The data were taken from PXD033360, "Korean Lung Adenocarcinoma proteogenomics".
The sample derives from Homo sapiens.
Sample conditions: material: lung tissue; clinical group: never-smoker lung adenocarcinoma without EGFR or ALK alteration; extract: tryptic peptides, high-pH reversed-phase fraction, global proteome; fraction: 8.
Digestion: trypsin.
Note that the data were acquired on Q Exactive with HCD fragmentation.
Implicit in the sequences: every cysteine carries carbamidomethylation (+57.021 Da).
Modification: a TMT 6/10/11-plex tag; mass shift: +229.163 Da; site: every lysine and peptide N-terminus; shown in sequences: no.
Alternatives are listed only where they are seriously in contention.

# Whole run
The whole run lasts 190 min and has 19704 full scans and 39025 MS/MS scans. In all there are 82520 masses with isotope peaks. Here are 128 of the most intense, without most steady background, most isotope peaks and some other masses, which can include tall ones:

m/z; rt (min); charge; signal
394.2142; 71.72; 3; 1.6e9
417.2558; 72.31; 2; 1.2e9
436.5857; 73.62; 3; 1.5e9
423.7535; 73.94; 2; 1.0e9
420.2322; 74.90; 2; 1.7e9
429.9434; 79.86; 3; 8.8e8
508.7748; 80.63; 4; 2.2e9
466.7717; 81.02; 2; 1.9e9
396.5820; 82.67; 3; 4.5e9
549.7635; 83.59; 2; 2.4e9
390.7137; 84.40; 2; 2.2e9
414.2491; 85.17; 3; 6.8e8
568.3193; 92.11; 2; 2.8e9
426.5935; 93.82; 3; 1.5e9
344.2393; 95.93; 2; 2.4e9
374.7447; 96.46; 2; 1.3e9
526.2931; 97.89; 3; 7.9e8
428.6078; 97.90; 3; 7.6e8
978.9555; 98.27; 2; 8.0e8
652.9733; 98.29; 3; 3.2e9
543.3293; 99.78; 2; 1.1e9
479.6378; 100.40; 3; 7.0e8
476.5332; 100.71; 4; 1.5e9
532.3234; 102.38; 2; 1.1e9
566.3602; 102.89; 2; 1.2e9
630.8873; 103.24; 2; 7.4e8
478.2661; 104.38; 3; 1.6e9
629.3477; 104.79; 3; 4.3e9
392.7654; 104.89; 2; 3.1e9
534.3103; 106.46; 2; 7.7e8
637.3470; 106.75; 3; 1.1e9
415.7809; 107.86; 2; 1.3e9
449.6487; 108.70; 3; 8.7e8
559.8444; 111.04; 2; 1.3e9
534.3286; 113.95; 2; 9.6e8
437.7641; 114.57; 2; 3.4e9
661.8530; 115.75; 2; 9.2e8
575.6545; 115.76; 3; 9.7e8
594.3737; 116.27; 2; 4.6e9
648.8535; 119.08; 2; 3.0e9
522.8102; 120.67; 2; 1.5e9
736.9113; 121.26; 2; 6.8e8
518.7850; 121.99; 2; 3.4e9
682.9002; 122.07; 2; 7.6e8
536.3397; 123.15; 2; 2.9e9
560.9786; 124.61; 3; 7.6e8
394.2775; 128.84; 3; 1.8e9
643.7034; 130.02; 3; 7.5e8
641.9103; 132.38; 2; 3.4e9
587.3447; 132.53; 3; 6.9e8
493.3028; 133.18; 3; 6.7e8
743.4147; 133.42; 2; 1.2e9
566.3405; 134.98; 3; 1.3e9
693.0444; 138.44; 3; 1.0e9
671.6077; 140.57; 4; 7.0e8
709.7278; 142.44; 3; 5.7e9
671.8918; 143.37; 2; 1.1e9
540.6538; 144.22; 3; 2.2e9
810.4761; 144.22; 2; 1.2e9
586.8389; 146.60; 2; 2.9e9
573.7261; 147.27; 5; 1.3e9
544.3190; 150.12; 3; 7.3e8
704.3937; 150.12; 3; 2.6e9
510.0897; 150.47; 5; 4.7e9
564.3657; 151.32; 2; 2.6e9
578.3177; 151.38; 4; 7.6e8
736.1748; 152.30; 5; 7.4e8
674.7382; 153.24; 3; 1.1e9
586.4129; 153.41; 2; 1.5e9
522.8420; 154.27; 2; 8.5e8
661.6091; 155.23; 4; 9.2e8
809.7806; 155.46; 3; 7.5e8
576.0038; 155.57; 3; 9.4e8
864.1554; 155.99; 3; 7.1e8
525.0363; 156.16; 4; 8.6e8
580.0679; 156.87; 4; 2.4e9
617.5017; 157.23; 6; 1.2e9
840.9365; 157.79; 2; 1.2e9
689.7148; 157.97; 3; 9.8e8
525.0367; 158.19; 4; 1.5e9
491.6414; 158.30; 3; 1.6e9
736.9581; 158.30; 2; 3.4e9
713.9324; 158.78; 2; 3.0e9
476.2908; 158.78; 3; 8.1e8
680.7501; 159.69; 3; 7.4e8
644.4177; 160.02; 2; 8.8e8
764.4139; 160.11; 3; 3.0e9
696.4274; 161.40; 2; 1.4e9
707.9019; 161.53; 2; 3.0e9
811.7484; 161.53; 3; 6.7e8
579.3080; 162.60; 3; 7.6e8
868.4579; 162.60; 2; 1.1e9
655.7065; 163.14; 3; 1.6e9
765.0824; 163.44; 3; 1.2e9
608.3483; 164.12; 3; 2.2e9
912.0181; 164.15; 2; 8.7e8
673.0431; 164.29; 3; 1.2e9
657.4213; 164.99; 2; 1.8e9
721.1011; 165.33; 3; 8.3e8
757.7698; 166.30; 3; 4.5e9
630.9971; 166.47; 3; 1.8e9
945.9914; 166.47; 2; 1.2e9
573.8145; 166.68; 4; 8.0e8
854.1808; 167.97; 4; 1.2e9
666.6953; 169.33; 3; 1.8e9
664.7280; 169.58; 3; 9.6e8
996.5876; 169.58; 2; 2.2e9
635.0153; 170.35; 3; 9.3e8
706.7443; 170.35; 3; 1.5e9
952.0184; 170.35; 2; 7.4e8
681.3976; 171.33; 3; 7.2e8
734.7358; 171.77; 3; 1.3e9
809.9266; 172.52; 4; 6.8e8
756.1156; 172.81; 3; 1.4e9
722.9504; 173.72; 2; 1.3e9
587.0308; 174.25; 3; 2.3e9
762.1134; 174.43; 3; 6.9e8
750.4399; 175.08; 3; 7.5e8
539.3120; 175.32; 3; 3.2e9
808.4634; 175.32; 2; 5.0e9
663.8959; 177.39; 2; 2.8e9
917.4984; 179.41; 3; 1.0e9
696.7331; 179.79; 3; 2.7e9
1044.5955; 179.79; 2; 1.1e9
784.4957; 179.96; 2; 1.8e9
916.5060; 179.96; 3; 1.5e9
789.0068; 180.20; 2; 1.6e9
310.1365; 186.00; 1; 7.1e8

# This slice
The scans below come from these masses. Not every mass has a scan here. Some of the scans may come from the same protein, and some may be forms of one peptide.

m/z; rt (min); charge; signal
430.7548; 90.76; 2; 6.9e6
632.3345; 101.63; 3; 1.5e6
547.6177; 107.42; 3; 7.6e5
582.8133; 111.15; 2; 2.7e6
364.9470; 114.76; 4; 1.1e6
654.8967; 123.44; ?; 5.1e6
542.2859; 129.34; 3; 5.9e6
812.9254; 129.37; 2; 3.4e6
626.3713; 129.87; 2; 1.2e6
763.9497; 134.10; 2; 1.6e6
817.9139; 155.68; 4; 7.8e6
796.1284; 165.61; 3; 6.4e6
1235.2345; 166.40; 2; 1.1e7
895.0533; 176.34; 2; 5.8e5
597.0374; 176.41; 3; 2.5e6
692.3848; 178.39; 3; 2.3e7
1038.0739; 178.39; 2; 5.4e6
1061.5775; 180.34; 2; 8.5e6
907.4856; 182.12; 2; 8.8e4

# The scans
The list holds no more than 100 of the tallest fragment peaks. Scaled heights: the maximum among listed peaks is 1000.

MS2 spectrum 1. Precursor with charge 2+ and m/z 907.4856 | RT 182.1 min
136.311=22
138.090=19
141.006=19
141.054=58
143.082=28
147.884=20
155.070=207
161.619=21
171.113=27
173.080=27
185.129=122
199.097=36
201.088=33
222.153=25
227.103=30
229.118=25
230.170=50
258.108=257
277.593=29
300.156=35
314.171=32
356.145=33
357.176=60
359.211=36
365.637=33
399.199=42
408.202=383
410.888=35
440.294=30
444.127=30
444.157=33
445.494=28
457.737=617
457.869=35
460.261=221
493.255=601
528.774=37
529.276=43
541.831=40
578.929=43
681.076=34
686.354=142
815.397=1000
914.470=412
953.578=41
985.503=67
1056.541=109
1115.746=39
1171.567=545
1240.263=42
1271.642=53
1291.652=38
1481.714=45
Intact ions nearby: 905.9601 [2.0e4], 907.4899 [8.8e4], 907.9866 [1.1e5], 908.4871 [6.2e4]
Assignments: b1 +E at 359.211, b2 +T at 460.261, b4 +PE at 686.354, b5 +E at 815.397, b6 +V at 914.470, b7 +A at 985.503, b8 +A at 1056.541, b9 +D at 1171.567, internal AA at 143.082, internal VA at 171.113, internal LA at 185.129, internal AE at 201.088, internal PE at 227.103, internal EV at 229.118, internal AAD at 258.108, internal EVA at 300.156, internal LAE at 314.171, internal PEE at 356.145, internal VAAD at 357.176, intact tag at 230.170
Top hit: ETPEEVAADVLAEVI
Assignment confidence: secure

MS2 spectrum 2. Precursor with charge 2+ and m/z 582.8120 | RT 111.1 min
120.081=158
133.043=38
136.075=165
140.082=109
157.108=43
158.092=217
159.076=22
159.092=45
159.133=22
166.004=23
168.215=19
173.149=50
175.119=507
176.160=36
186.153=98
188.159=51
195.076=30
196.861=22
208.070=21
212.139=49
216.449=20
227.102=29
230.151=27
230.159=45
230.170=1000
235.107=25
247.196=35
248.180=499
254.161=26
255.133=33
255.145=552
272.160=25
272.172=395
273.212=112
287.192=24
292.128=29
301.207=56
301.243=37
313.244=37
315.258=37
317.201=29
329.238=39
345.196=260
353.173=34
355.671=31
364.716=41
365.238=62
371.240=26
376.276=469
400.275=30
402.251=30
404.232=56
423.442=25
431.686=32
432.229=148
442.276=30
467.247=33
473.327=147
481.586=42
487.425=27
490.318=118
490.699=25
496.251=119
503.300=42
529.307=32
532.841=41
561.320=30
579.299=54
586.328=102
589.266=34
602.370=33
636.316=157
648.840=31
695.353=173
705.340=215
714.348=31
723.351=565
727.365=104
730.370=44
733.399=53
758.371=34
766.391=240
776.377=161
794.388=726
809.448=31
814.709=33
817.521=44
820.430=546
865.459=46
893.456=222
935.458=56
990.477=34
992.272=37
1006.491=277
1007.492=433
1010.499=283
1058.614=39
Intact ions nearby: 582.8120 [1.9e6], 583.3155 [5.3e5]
Assignments: y1 +R at 175.119, y2 +P at 272.172, y3 +V at 371.240, y4 +A at 442.276, y5 +S at 529.307, y6 +G at 586.328, y7 +F at 733.399, y8 +S at 820.430, b1 +D at 345.196, b2 +S at 432.229, b3 +F at 579.299, b4 +G at 636.316, b5 +S at 723.351, b6 +A at 794.388, b7 +V at 893.456, y1-H2O at 157.108, y1-NH3 at 158.092, y2-H2O at 254.161, y2-NH3 at 255.145, b5-H2O at 705.340, b6-H2O at 776.377, a1 at 317.201, a2 at 404.232, a5 at 695.353, a6 at 766.391, a7 at 865.459, internal SA at 159.076, internal SF at 235.107, internal SFG at 292.128, F immonium at 120.081, intact tag at 230.170
Top hit: DSFGSAVPR
Assignment confidence: secure

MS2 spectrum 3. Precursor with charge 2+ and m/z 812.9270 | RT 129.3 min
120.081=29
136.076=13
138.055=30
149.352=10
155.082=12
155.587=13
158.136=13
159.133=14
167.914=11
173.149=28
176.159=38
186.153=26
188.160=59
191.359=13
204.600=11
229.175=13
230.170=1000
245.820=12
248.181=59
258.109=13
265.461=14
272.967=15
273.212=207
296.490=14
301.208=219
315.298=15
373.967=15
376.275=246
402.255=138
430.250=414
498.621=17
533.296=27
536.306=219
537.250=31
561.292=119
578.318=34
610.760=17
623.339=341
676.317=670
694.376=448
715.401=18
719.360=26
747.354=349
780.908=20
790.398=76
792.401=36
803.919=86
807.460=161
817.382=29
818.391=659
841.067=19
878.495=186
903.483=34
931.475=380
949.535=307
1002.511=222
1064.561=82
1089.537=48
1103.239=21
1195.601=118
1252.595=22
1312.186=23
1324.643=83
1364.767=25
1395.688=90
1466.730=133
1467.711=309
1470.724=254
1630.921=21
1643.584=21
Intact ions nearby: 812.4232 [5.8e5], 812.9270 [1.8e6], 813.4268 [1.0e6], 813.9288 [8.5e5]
Assignments: y1 +K at 376.275, y2 +C at 536.306, y3 +S at 623.339, y4 +A at 694.376, y5 +I at 807.460, y6 +A at 878.495, y7 +A at 949.535, y8 +D at 1064.561, y9 +M at 1195.601, y10 +E at 1324.643, b1 +A at 301.208, b2 +E at 430.250, b3 +M at 561.292, b4 +D at 676.317, b5 +A at 747.354, b6 +A at 818.391, b7 +I at 931.475, b8 +A at 1002.511, b9 +S at 1089.537, a1 at 273.212, a2 at 402.255, a3 at 533.296, a5 at 719.360, a6 at 790.398, a7 at 903.483, parent-H2O^2+ at 803.919, internal DAA at 258.109, intact tag at 230.170
Top hit: AEMDAAIASCK
Assignment confidence: secure

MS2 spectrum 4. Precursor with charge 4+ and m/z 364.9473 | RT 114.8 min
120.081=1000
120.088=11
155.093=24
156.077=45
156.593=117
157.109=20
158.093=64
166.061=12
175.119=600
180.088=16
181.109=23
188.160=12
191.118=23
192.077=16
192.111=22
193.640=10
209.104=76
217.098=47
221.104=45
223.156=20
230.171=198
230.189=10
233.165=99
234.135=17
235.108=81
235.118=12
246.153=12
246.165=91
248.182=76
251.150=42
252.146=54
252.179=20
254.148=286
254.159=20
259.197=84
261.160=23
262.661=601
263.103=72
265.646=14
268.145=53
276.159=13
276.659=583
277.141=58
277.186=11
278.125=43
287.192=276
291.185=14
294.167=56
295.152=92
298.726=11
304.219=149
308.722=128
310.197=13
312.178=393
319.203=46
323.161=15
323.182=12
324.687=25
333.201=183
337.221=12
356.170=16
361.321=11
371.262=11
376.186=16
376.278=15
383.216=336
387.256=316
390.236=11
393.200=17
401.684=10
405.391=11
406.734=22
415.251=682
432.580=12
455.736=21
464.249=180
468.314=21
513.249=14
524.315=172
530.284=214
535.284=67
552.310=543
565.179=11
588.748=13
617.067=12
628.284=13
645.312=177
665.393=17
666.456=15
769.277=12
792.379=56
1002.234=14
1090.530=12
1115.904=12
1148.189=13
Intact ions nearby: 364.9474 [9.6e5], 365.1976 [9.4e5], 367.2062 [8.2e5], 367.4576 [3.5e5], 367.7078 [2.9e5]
Assignments: y1 +R at 175.119, y2 +H at 312.178, y2^2+ at 156.593, y3 +A at 383.216, y3^2+ at 192.111, y4 +F at 530.284, y4^2+ at 265.646, y5 +D at 645.312, y5^2+ at 323.161, y6 +F at 792.379, b1 +G at 287.192, b2 +Q at 415.251, b3 +H at 552.310, b3^2+ at 276.659, b4 +L at 665.393, b4^2+ at 333.201, b5^2+ +F at 406.734, b6^2+ +D at 464.249, y1-H2O at 157.109, y1-NH3 at 158.093, y2-H2O at 294.167, y2-NH3 at 295.152, y5-NH3 at 628.284, b3-NH3 at 535.284, b3-NH3^2+ at 268.145, b4-NH3^2+ at 324.687, b6-NH3^2+ at 455.736, a1 at 259.197, a2 at 387.256, a3 at 524.315, internal AH-CO at 181.109, internal AH at 209.104, internal HL-CO at 223.156, internal LF-CO at 233.165, internal FD-CO at 235.108, internal HL at 251.150, internal LF at 261.160, internal FD at 263.103, internal FAH at 356.170, internal LFD at 376.186, internal HLFD at 513.249, F immonium at 120.081, intact tag at 230.171
Top hit: GQHLFDFAHR
Assignment confidence: secure

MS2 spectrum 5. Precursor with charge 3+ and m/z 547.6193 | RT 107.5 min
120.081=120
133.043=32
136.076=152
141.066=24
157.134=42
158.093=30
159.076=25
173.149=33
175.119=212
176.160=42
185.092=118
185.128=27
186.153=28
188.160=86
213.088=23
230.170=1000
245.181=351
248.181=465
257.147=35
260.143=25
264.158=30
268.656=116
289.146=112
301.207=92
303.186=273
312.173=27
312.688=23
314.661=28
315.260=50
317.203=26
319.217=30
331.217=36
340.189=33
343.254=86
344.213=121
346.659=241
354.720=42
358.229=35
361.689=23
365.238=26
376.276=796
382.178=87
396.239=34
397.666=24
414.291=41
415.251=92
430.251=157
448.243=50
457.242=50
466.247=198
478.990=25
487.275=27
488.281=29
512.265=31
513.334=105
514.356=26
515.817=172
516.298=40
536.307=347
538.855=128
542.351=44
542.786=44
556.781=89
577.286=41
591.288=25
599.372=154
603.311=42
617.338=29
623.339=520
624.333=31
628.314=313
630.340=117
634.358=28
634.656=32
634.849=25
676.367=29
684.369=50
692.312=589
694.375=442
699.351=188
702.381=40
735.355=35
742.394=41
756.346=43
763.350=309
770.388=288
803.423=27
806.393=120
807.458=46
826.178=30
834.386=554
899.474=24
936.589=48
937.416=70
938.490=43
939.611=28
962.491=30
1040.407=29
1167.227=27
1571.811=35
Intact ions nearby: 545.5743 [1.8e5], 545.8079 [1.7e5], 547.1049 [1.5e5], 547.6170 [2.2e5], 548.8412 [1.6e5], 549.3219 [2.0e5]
Compared with scan 3, the neutral mass is about 16.00 Da heavier. Recurring here: that scan's b1, b2, y1, y2, y3, y4 and y5. Moved by the same mass: scan 3's b3 to 577.286, b4 to 692.312, b5 to 763.350, b6 to 834.386.
Assignments: y1 +K at 376.276, y2 +C at 536.307, y2^2+ at 268.656, y3 +S at 623.339, y3^2+ at 312.173, y4 +A at 694.375, y5 +I at 807.458, b1 +A at 301.207, b2 +E at 430.251, b3 +M(+15.99) at 577.286, b4 +D at 692.312, b5 +A at 763.350, b6 +A at 834.386, y2-NH3^2+ at 260.143, y4-H2O at 676.367, b4-CH4SO at 628.314, b5-CH4SO at 699.351, b6-CH4SO at 770.388, a5 at 735.355, a6 at 806.393, C(cam) immonium at 133.043, intact tag at 230.170
Top hit: AEM(+15.99)DAAIASCK
Assignment confidence: secure
Another precursor seems to contribute: LAQGHTTVDELAR/3 at m/z 547.30, with y1 at 175.119, b2 at 414.291, y4 at 488.281, b3 at 542.351, b4 at 599.372, y5 at 603.311, y6 at 702.381, y7 at 803.423

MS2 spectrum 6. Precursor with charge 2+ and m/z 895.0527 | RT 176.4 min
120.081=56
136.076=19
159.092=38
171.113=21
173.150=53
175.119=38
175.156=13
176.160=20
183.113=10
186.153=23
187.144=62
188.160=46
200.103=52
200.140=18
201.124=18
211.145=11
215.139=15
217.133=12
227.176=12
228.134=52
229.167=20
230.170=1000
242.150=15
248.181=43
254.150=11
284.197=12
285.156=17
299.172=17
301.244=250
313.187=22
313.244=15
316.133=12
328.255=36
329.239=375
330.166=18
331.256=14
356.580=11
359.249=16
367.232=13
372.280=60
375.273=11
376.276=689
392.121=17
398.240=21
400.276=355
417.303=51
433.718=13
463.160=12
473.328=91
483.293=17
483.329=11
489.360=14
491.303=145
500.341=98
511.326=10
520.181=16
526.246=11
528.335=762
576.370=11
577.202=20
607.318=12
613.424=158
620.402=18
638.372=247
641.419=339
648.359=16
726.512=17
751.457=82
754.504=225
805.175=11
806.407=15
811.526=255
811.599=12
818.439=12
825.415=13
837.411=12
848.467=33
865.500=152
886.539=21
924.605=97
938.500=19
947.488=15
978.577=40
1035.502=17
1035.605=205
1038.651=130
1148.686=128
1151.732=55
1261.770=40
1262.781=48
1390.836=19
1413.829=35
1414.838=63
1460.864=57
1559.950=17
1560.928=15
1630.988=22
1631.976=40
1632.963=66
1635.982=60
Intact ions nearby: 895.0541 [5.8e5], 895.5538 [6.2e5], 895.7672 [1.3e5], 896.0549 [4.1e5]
Assignments: y1 +K at 376.276, y2 +D at 491.303, y3 +F at 638.372, y4 +I at 751.457, y5 +N at 865.500, y6 +I at 978.577, y7 +G at 1035.605, y8 +L at 1148.686, y9 +I at 1261.770, y11 +AQ at 1460.864, b1 +V at 329.239, b2 +A at 400.276, b3 +Q at 528.335, b4 +I at 641.419, b5 +L at 754.504, b6 +G at 811.526, b7 +I at 924.605, b8 +N at 1038.651, b9 +I at 1151.732, b11 +FD at 1413.829, y1-NH3 at 359.249, y5-NH3 at 848.467, a1 at 301.244, a2 at 372.280, a3 at 500.341, a4 at 613.424, a5 at 726.512, parent-NH3^2+ at 886.539, internal LG at 171.113, internal AQ at 200.103, internal IN-CO at 200.140, internal IL at 227.176, internal IN at 228.134, internal QI at 242.150, internal ILG at 284.197, internal GIN at 285.156, internal AQI at 313.187, internal LGIN at 398.240, F immonium at 120.081, intact tag at 230.170, y9 isotope at 1262.781
Top hit: VAQILGINIFDK
Assignment confidence: secure

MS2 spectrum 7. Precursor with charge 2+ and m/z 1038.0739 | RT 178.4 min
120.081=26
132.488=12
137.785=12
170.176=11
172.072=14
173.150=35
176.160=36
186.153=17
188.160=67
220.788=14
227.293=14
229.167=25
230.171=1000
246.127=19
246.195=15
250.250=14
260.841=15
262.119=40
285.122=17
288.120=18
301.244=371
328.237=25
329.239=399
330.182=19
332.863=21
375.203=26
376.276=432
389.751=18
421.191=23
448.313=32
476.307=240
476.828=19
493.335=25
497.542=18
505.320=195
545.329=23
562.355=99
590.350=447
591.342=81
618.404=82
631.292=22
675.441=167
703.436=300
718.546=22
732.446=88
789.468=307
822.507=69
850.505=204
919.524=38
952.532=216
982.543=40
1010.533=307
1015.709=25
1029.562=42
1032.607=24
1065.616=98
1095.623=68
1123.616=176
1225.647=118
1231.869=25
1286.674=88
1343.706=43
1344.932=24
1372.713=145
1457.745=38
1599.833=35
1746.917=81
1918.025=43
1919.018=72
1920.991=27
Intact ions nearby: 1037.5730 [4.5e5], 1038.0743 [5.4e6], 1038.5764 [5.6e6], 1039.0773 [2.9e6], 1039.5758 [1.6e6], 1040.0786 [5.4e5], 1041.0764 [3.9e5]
Assignments: y1 +K at 376.276, y2 +E at 505.320, y3 +I at 618.404, y4 +N at 732.446, y5 +G at 789.468, y6 +Y at 952.532, y7 +L at 1065.616, y8 +C at 1225.647, y9 +F at 1372.713, y11 +NL at 1599.833, y12 +F at 1746.917, b1 +V at 329.239, b2 +F at 476.307, b3 +N at 590.350, b4 +L at 703.436, b5 +F at 850.505, b6 +C at 1010.533, b7 +L at 1123.616, b8 +Y at 1286.674, b9 +G at 1343.706, b10 +N at 1457.745, a1 at 301.244, a2 at 448.313, a3 at 562.355, a4 at 675.441, a5 at 822.507, a6 at 982.543, a7 at 1095.623, parent-NH3^2+ at 1029.562, internal GN at 172.072, internal FN at 262.119, internal FNL at 375.203, internal LFC at 421.191, F immonium at 120.081, intact tag at 230.171
Top hit: VFNLFCLYGNIEK
Assignment confidence: secure

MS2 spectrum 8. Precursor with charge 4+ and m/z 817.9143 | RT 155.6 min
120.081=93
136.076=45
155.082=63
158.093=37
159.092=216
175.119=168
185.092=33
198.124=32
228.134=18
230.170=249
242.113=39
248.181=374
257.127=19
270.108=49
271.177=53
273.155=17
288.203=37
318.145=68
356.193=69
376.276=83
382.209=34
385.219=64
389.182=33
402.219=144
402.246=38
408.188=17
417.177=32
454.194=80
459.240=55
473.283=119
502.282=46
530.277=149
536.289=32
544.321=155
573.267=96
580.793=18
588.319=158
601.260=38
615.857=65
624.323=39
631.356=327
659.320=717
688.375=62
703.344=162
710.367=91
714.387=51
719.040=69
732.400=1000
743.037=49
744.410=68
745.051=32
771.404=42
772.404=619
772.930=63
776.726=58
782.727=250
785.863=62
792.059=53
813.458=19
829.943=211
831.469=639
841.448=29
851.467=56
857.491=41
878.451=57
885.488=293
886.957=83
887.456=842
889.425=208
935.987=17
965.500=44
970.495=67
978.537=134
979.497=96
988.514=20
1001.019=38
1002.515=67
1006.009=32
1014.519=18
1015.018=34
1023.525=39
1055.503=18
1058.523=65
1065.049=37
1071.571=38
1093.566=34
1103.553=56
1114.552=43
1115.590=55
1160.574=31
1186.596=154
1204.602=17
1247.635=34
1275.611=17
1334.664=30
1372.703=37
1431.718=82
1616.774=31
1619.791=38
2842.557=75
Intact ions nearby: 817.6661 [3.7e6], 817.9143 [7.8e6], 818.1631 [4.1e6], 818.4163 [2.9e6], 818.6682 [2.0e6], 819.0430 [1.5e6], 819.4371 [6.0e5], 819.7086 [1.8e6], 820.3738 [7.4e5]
Assignments: y1 +R at 175.119, y2 +L at 288.203, y3 +N at 402.246, y4 +A at 473.283, y5 +A at 544.321, y6 +S at 631.356, y7 +T at 732.400, y8 +V at 831.469, y9 +F at 978.537, y10 +D at 1093.566, b2 +GD at 402.219, b3 +G at 459.240, b4 +A at 530.277, b5 +E at 659.320, b6 +L at 772.404, b7 +I at 885.488, b8 +W at 1071.571, b9 +D at 1186.596, b11^2+ +KD at 829.943, b12^2+ +D at 887.456, b13^2+ +P at 935.987, b14^2+ +S at 979.497, b15^2+ +A at 1015.018, y1-NH3 at 158.093, y2-NH3 at 271.177, y3-NH3 at 385.219, y7-H2O at 714.387, y8-H2O at 813.458, y12-CH4SO at 1247.635, y13-CH4SO at 1334.664, y14-CH4SO at 1431.718, b12-H2O^2+ at 878.451, b14-H2O^2+ at 970.495, b15-H2O^2+ at 1006.009, a4 at 502.282, a6 at 744.410, a7 at 857.491, internal PS at 185.092, internal NL at 228.134, internal AAN at 257.127, internal DKD at 588.319, internal DKDD at 703.344, F immonium at 120.081, W immonium at 159.092, intact tag at 230.170
Top hit: GDGAELIWDKDDPSAM(+15.99)DFVTSAANLR
Assignment confidence: secure

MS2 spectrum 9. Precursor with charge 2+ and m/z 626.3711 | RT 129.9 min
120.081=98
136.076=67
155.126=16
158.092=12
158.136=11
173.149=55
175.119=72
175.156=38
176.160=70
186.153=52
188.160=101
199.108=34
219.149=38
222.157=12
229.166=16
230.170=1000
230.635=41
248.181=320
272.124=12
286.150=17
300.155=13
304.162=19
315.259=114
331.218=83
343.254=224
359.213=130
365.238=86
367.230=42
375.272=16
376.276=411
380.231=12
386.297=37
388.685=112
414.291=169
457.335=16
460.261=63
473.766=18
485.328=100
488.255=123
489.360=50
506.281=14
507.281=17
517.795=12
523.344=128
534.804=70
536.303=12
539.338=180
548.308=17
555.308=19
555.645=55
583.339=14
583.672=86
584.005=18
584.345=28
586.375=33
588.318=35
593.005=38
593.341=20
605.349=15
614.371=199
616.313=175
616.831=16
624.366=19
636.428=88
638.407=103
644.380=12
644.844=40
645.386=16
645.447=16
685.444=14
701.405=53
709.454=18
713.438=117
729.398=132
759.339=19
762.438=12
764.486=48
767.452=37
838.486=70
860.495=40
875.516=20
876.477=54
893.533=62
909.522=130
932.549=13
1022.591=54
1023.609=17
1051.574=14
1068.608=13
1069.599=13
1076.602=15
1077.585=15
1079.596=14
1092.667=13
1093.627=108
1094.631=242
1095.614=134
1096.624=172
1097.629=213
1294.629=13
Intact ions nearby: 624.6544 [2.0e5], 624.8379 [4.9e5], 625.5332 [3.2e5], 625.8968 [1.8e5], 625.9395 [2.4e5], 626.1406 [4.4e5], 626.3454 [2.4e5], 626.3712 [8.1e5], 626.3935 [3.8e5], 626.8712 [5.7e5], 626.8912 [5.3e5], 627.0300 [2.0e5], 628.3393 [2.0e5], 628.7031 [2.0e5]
Assignments: y1 +K at 376.276, y2 +F at 523.344, y3 +I at 636.428, y5 +GA at 764.486, y6 +E at 893.533, b1 +E at 359.213, b2 +E at 488.255, b4 +GA at 616.313, b5 +I at 729.398, y6-H2O at 875.516, a1 at 331.218, a2 at 460.261, a4 at 588.318, a5 at 701.405, F immonium at 120.081, intact tag at 230.170
Top hit: EEGAIFK
Assignment confidence: probable

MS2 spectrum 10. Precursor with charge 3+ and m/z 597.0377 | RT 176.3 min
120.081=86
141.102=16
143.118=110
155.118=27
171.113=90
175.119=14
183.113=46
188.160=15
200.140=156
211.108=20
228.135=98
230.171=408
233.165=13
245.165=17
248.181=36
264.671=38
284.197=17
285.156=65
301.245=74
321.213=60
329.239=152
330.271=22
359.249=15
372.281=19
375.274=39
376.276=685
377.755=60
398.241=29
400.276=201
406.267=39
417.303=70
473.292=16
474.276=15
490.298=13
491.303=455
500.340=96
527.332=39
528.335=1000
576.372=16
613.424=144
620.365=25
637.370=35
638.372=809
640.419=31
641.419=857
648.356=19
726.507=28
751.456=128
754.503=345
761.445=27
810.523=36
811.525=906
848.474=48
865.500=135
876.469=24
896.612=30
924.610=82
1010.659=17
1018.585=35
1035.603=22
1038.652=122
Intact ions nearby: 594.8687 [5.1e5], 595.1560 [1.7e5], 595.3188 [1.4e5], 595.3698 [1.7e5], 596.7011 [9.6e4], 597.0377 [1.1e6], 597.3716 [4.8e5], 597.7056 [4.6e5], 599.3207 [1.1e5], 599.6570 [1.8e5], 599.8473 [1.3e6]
The same neutral mass as scan 6, at another charge and at about the same time. The peaks in common include scan 6's b7, b8, y1, y2, y3, y4, y5 and y7.
Assignments: y1 +K at 376.276, y2 +D at 491.303, y3 +F at 638.372, y4 +I at 751.456, y5 +N at 865.500, y7 +GI at 1035.603, b1 +V at 329.239, b2 +A at 400.276, b3 +Q at 528.335, b4 +I at 641.419, b5 +L at 754.503, b6 +G at 811.525, b7 +I at 924.610, b8 +N at 1038.652, y1-NH3 at 359.249, y2-H2O at 473.292, y2-NH3 at 474.276, y3-H2O at 620.365, y5-NH3 at 848.474, y7-NH3 at 1018.585, a1 at 301.245, a2 at 372.281, a3 at 500.340, a4 at 613.424, a5 at 726.507, a7 at 896.612, a8 at 1010.659, internal LG-CO at 143.118, internal LG at 171.113, internal IN-CO at 200.140, internal IN at 228.135, internal ILG at 284.197, internal GIN at 285.156, internal LGIN at 398.241, F immonium at 120.081, intact tag at 230.171
Top hit: VAQILGINIFDK
Assignment confidence: secure

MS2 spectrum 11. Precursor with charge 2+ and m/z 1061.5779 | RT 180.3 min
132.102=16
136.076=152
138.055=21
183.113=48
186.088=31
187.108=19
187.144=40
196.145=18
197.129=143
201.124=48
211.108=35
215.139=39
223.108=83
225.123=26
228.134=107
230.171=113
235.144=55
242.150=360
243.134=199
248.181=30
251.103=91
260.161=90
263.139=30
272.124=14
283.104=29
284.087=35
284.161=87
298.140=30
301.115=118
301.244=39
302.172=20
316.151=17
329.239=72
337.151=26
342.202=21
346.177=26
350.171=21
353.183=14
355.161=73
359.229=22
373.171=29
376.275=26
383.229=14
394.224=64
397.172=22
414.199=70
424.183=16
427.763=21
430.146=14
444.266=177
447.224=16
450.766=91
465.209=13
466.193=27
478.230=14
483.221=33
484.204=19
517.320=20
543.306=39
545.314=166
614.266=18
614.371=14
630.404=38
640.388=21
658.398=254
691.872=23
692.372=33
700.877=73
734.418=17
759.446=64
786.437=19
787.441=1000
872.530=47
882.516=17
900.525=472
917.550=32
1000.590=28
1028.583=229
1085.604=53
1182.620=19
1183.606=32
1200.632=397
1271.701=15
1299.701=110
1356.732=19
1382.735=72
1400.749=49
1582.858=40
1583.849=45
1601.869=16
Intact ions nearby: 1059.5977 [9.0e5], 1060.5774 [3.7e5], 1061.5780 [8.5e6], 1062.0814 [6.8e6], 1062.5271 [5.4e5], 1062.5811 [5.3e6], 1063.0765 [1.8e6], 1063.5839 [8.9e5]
Assignments: y1 +I at 132.102, y2 +Q at 260.161, y3 +V at 359.229, b1 +V at 329.239, b2 +D at 444.266, b3 +T at 545.314, b4 +L at 658.398, b5 +E at 787.441, b6 +I at 900.525, b7 +Q at 1028.583, b8 +G at 1085.604, b9 +D at 1200.632, b10 +V at 1299.701, b11 +T at 1400.749, y2-H2O at 242.150, y2-NH3 at 243.134, y3-NH3 at 342.202, b4-H2O at 640.388, b6-H2O at 882.516, b9-H2O at 1182.620, b9-NH3 at 1183.606, b11-H2O at 1382.735, b13-H2O at 1582.858, b13-NH3 at 1583.849, a1 at 301.244, a3 at 517.320, a4 at 630.404, a5 at 759.446, a6 at 872.530, a7 at 1000.590, a10 at 1271.701, internal VT-H2O at 183.113, internal QG at 186.088, internal TL-CO at 187.144, internal TL-H2O at 197.129, internal VT at 201.124, internal TL at 215.139, internal SY-CO at 223.108, internal VQ at 228.134, internal YV-CO at 235.144, internal SY at 251.103, internal YV at 263.139, internal GDV at 272.124, internal TLS-H2O at 284.161, internal DVT-H2O at 298.140, internal QGD at 301.115, internal TLS at 302.172, internal DVT at 316.151, internal SYV at 350.171, internal GDVT at 373.171, internal IQGD at 414.199, internal SYVQ at 478.230, Y immonium at 136.076, intact tag at 230.171
Top hit: VDTLEIQGDVTLSYVQI
Assignment confidence: secure

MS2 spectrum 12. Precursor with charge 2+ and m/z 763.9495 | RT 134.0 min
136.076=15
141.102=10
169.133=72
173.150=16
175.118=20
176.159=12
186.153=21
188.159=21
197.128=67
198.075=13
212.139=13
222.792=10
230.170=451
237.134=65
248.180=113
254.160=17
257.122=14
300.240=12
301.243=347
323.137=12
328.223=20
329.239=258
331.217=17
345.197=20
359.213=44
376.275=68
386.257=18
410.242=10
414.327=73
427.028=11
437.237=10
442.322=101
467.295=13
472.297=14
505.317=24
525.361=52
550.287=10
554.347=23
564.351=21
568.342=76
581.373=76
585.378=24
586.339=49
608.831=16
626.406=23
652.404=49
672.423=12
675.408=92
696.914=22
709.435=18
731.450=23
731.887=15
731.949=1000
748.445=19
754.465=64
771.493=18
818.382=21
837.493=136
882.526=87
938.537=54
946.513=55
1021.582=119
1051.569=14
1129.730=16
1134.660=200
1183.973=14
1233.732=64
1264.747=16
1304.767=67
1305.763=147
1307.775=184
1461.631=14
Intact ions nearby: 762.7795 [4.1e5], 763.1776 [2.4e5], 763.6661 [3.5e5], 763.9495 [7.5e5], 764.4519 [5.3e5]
Assignments: y3 +PVL at 328.223, y5 +PR at 581.373, y6 +Q at 709.435, y7 +Q at 837.493, y8 +T at 938.537, b1 +V at 329.239, b2 +L at 442.322, b6 at 946.513, y4-NH3 at 467.295, y5-NH3 at 564.351, y9-CH4SO at 1021.582, y10-CH4SO at 1134.660, b3-CH4SO at 525.361, b4-CH4SO at 626.406, b5-CH4SO at 754.465, b6-CH4SO at 882.526, a1 at 301.243, a2 at 414.327, parent-CH4SO^2+ at 731.949, intact tag at 230.170
Top hit: VLM(+15.99)TQQPRPVL
Assignment confidence: secure

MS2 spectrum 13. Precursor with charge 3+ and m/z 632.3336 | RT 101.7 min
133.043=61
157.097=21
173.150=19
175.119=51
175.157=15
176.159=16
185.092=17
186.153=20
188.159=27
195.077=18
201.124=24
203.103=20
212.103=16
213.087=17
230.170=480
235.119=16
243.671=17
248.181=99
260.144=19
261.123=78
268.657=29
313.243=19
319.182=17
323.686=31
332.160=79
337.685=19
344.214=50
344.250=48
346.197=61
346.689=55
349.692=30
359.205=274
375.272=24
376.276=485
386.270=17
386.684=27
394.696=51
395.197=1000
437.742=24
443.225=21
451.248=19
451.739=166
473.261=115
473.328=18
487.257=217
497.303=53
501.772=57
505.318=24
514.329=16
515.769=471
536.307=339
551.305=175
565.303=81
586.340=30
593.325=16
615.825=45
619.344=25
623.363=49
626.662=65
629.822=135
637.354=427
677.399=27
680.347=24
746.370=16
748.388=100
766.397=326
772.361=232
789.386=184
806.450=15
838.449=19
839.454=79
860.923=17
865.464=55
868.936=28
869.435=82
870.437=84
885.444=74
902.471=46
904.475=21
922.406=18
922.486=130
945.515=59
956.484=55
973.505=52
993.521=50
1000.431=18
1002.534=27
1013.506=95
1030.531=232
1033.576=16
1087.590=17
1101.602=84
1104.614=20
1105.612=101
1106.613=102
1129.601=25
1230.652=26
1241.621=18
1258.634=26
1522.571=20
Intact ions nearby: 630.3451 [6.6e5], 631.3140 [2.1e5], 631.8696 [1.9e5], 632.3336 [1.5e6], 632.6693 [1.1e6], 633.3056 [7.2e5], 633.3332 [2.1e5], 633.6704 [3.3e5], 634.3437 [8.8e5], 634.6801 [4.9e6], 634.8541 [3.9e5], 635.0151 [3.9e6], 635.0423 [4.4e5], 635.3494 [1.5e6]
Assignments: y1 +K at 376.276, y2 +C at 536.307, y2^2+ at 268.657, y3 +T at 637.354, y3^2+ at 319.182, y4 +E at 766.397, y5 +V at 865.464, y6 +G at 922.486, y7 +A at 993.521, y8 +L at 1106.613, b1 +R at 386.270, b2 +Q at 514.329, b3^2+ +C at 337.685, b4 +D at 789.386, b4^2+ at 395.197, b5 +L at 902.471, b5^2+ at 451.739, b6 +A at 973.505, b6^2+ at 487.257, b7 +G at 1030.531, b7^2+ at 515.769, b8 +V at 1129.601, b8^2+ at 565.303, b9 +E at 1258.634, b9^2+ at 629.822, b10^2+ +T at 680.347, y2-NH3^2+ at 260.144, y3-H2O at 619.344, y4-H2O at 748.388, y6-H2O at 904.475, b2-NH3 at 497.303, b4-NH3 at 772.361, b4-NH3^2+ at 386.684, b5-NH3 at 885.444, b5-NH3^2+ at 443.225, b6-NH3 at 956.484, b7-NH3 at 1013.506, b9-NH3 at 1241.621, a6 at 945.515, a7 at 1002.534, a8 at 1101.602, a9 at 1230.652, parent-NH3^3+ at 626.662, internal GV at 157.097, C(cam) immonium at 133.043, intact tag at 230.170
Top hit: RQCDLAGVETCK
Assignment confidence: secure

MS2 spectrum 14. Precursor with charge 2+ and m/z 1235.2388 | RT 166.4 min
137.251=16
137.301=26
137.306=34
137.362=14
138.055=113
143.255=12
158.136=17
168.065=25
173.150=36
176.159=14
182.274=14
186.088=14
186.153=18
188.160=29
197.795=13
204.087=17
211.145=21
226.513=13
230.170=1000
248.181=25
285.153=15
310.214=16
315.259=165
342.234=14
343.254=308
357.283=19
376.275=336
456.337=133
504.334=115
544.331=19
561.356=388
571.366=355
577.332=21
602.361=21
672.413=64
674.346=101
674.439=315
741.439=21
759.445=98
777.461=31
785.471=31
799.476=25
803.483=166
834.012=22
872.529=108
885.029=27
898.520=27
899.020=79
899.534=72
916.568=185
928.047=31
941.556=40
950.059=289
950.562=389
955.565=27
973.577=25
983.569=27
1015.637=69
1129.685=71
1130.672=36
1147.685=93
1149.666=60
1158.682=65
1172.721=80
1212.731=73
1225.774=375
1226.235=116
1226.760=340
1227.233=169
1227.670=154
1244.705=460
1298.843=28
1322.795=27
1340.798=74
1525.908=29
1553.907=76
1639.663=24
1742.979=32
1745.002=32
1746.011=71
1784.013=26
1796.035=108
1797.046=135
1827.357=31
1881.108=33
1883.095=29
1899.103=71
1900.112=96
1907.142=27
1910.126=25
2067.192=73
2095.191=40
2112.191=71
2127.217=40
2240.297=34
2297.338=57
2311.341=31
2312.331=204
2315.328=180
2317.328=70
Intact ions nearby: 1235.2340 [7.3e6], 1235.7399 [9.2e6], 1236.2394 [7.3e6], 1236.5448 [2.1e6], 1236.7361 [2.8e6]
Assignments: y1 +K at 376.275, y2 +Q at 504.334, y3 +G at 561.356, y4 +L at 674.439, y5 +E at 803.483, y6 +I at 916.568, y7 +V at 1015.637, y9 +PL at 1225.774, y10 +D at 1340.798, y12^2+ +TR at 799.476, y14^2+ +SL at 899.534, y15 +T at 1899.103, y15^2+ at 950.059, y17 +ID at 2127.217, b1 +I at 343.254, b2 +I at 456.337, b3 +D at 571.366, b4 +T at 672.413, b5 +S at 759.445, b6 +L at 872.529, b7 +T at 973.577, b8 +R at 1129.685, b9 +D at 1244.705, b12 +PLV at 1553.907, b12^2+ at 777.461, b14 +IE at 1796.035, b14^2+ at 898.520, b16^2+ +LG at 983.569, y3-NH3 at 544.331, y5-H2O at 785.471, y10-H2O at 1322.795, y15-H2O at 1881.108, b5-H2O at 741.439, b7-H2O at 955.565, b9-NH3 at 1227.670, a1 at 315.259, a12 at 1525.908, parent-H2O^2+ at 1226.235, internal GQ at 186.088, internal PL at 211.145, internal PLV at 310.214, intact tag at 230.170, y15^2+ isotope at 950.562, b14 isotope at 1797.046, y15 isotope at 1900.112
Top hit: IIDTSLTRDPLVIELGQK
Assignment confidence: secure

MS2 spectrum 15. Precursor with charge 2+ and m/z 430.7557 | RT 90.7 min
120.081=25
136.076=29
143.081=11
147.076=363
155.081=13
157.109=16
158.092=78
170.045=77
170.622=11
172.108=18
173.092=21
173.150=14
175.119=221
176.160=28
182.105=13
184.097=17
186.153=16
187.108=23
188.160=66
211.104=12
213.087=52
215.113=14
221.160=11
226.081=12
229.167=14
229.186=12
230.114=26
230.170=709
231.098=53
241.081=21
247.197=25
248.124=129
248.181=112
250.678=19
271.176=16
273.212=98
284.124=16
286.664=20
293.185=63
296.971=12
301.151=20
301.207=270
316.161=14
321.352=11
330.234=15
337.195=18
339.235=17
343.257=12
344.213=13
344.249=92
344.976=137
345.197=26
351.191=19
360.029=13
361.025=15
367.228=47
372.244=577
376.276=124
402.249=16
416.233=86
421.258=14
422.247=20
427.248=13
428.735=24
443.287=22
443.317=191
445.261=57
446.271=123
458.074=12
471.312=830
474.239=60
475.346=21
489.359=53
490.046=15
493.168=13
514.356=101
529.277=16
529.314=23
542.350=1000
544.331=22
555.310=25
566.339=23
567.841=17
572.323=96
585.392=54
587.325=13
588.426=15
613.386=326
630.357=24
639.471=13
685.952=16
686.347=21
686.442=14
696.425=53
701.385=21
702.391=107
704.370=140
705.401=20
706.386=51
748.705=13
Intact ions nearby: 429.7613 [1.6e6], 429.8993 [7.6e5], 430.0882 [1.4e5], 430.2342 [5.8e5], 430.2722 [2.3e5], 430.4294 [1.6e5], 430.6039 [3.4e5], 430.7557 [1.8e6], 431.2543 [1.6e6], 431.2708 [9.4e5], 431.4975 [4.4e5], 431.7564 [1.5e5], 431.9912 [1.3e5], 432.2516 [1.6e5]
Assignments: y1 +Q at 147.076, y2 +T at 248.124, b1 +A at 301.207, b2 +A at 372.244, b3 +V at 471.312, b4 +A at 542.350, b5 +A at 613.386, y2-H2O at 230.114, y2-NH3 at 231.098, y3-H2O at 301.151, b6-H2O at 696.425, a1 at 273.212, a2 at 344.249, a3 at 443.317, a4 at 514.356, a5 at 585.392, internal AA at 143.081, internal AT-H2O at 155.081, internal AT at 173.092, intact tag at 230.170
Top hit: AAVAATQ
Assignment confidence: probable

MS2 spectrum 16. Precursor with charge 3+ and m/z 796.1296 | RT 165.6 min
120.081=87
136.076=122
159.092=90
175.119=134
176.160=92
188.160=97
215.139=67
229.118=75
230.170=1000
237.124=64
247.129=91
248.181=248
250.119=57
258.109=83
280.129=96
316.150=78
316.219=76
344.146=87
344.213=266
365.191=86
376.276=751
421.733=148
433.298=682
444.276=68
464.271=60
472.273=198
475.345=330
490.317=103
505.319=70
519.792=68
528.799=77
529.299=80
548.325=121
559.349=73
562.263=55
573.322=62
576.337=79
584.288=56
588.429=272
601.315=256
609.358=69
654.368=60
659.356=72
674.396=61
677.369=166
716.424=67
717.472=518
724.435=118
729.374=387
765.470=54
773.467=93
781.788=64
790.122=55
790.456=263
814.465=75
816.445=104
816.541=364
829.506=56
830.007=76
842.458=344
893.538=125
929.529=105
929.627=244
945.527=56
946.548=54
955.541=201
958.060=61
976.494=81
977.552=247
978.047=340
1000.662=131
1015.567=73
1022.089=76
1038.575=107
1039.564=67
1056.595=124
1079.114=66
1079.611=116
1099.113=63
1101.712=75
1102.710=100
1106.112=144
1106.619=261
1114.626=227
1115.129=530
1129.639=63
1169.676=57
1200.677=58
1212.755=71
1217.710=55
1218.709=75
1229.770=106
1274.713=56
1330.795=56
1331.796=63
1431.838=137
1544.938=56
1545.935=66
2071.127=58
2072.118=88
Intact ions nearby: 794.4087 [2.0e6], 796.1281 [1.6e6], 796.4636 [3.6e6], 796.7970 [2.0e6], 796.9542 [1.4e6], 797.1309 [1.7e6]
Assignments: y1 +K at 376.276, y2 +G at 433.298, y3 +D at 548.325, y4 +E at 677.369, y6 +LR at 946.548, y9 +ASI at 1217.710, y9^2+ at 609.358, y10 +L at 1330.795, y11 +T at 1431.838, y11^2+ at 716.424, y12 +L at 1544.938, y13^2+ +L at 829.506, y14^2+ +Q at 893.538, y15^2+ +E at 958.060, y16^2+ +Q at 1022.089, b1 +N at 344.213, b2 +Q at 472.273, b3 +E at 601.315, b4 +Q at 729.374, b5 +L at 842.458, b6 +L at 955.541, b7 +T at 1056.595, b8 +L at 1169.676, b15^2+ at 977.552, y4-H2O at 659.356, y5-NH3 at 816.445, y6-NH3 at 929.529, y8-NH3 at 1129.639, y9-NH3 at 1200.677, b3-NH3 at 584.288, b7-H2O at 1038.575, b7-NH3 at 1039.564, a1 at 316.219, a2 at 444.276, a3 at 573.322, a5 at 814.465, parent-H2O^3+ at 790.122, parent-NH3^3+ at 790.456, internal LT at 215.139, internal QE at 258.109, intact tag at 230.170, y13^2+ isotope at 830.007, b15^2+ isotope at 978.047, y9 isotope at 1218.709, y10 isotope at 1331.796, y12 isotope at 1545.935
Top hit: NQEQLLTLASILREDGK
Assignment confidence: secure

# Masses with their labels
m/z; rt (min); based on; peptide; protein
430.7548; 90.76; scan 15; AAVAATQ; SLC25A12
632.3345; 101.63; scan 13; RQCDLAGVETCK; LCMT1
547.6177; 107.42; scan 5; AEM(+15.99)DAAIASCK; ALDH6A1
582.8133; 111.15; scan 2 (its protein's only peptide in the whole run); DSFGSAVPR; TCF20 (rests on one peptide)
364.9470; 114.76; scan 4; GQHLFDFAHR; LGALS4
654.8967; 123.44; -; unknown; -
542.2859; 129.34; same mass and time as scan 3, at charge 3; AEMDAAIASCK; ALDH6A1
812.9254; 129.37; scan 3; AEMDAAIASCK; ALDH6A1
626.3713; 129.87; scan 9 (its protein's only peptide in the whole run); EEGAIFK; TSPY26P (rests on one peptide)
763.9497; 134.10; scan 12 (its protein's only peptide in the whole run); VLM(+15.99)TQQPRPVL; NOP10 (rests on one peptide)
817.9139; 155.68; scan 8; GDGAELIWDKDDPSAM(+15.99)DFVTSAANLR; UBA2
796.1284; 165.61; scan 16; NQEQLLTLASILREDGK; HEBP2
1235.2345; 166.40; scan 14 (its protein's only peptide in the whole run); IIDTSLTRDPLVIELGQK; FKBP11 (rests on one peptide)
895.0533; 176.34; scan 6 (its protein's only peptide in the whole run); VAQILGINIFDK; ZNF318 (rests on one peptide)
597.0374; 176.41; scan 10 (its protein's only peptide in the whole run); VAQILGINIFDK; ZNF318 (rests on one peptide)
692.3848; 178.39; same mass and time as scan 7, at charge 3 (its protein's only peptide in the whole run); VFNLFCLYGNIEK; HNRNPLL (rests on one peptide)
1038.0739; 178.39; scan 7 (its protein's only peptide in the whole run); VFNLFCLYGNIEK; HNRNPLL (rests on one peptide)
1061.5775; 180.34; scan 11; VDTLEIQGDVTLSYVQI; LGALS4
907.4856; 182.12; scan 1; ETPEEVAADVLAEVI; AKAP8

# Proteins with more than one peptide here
- Scans 4 and 11: 2 peptides of Galectin-4 (LGALS4, P56470). These scans cover residues 291-300 and 307-323 of its 323 residues.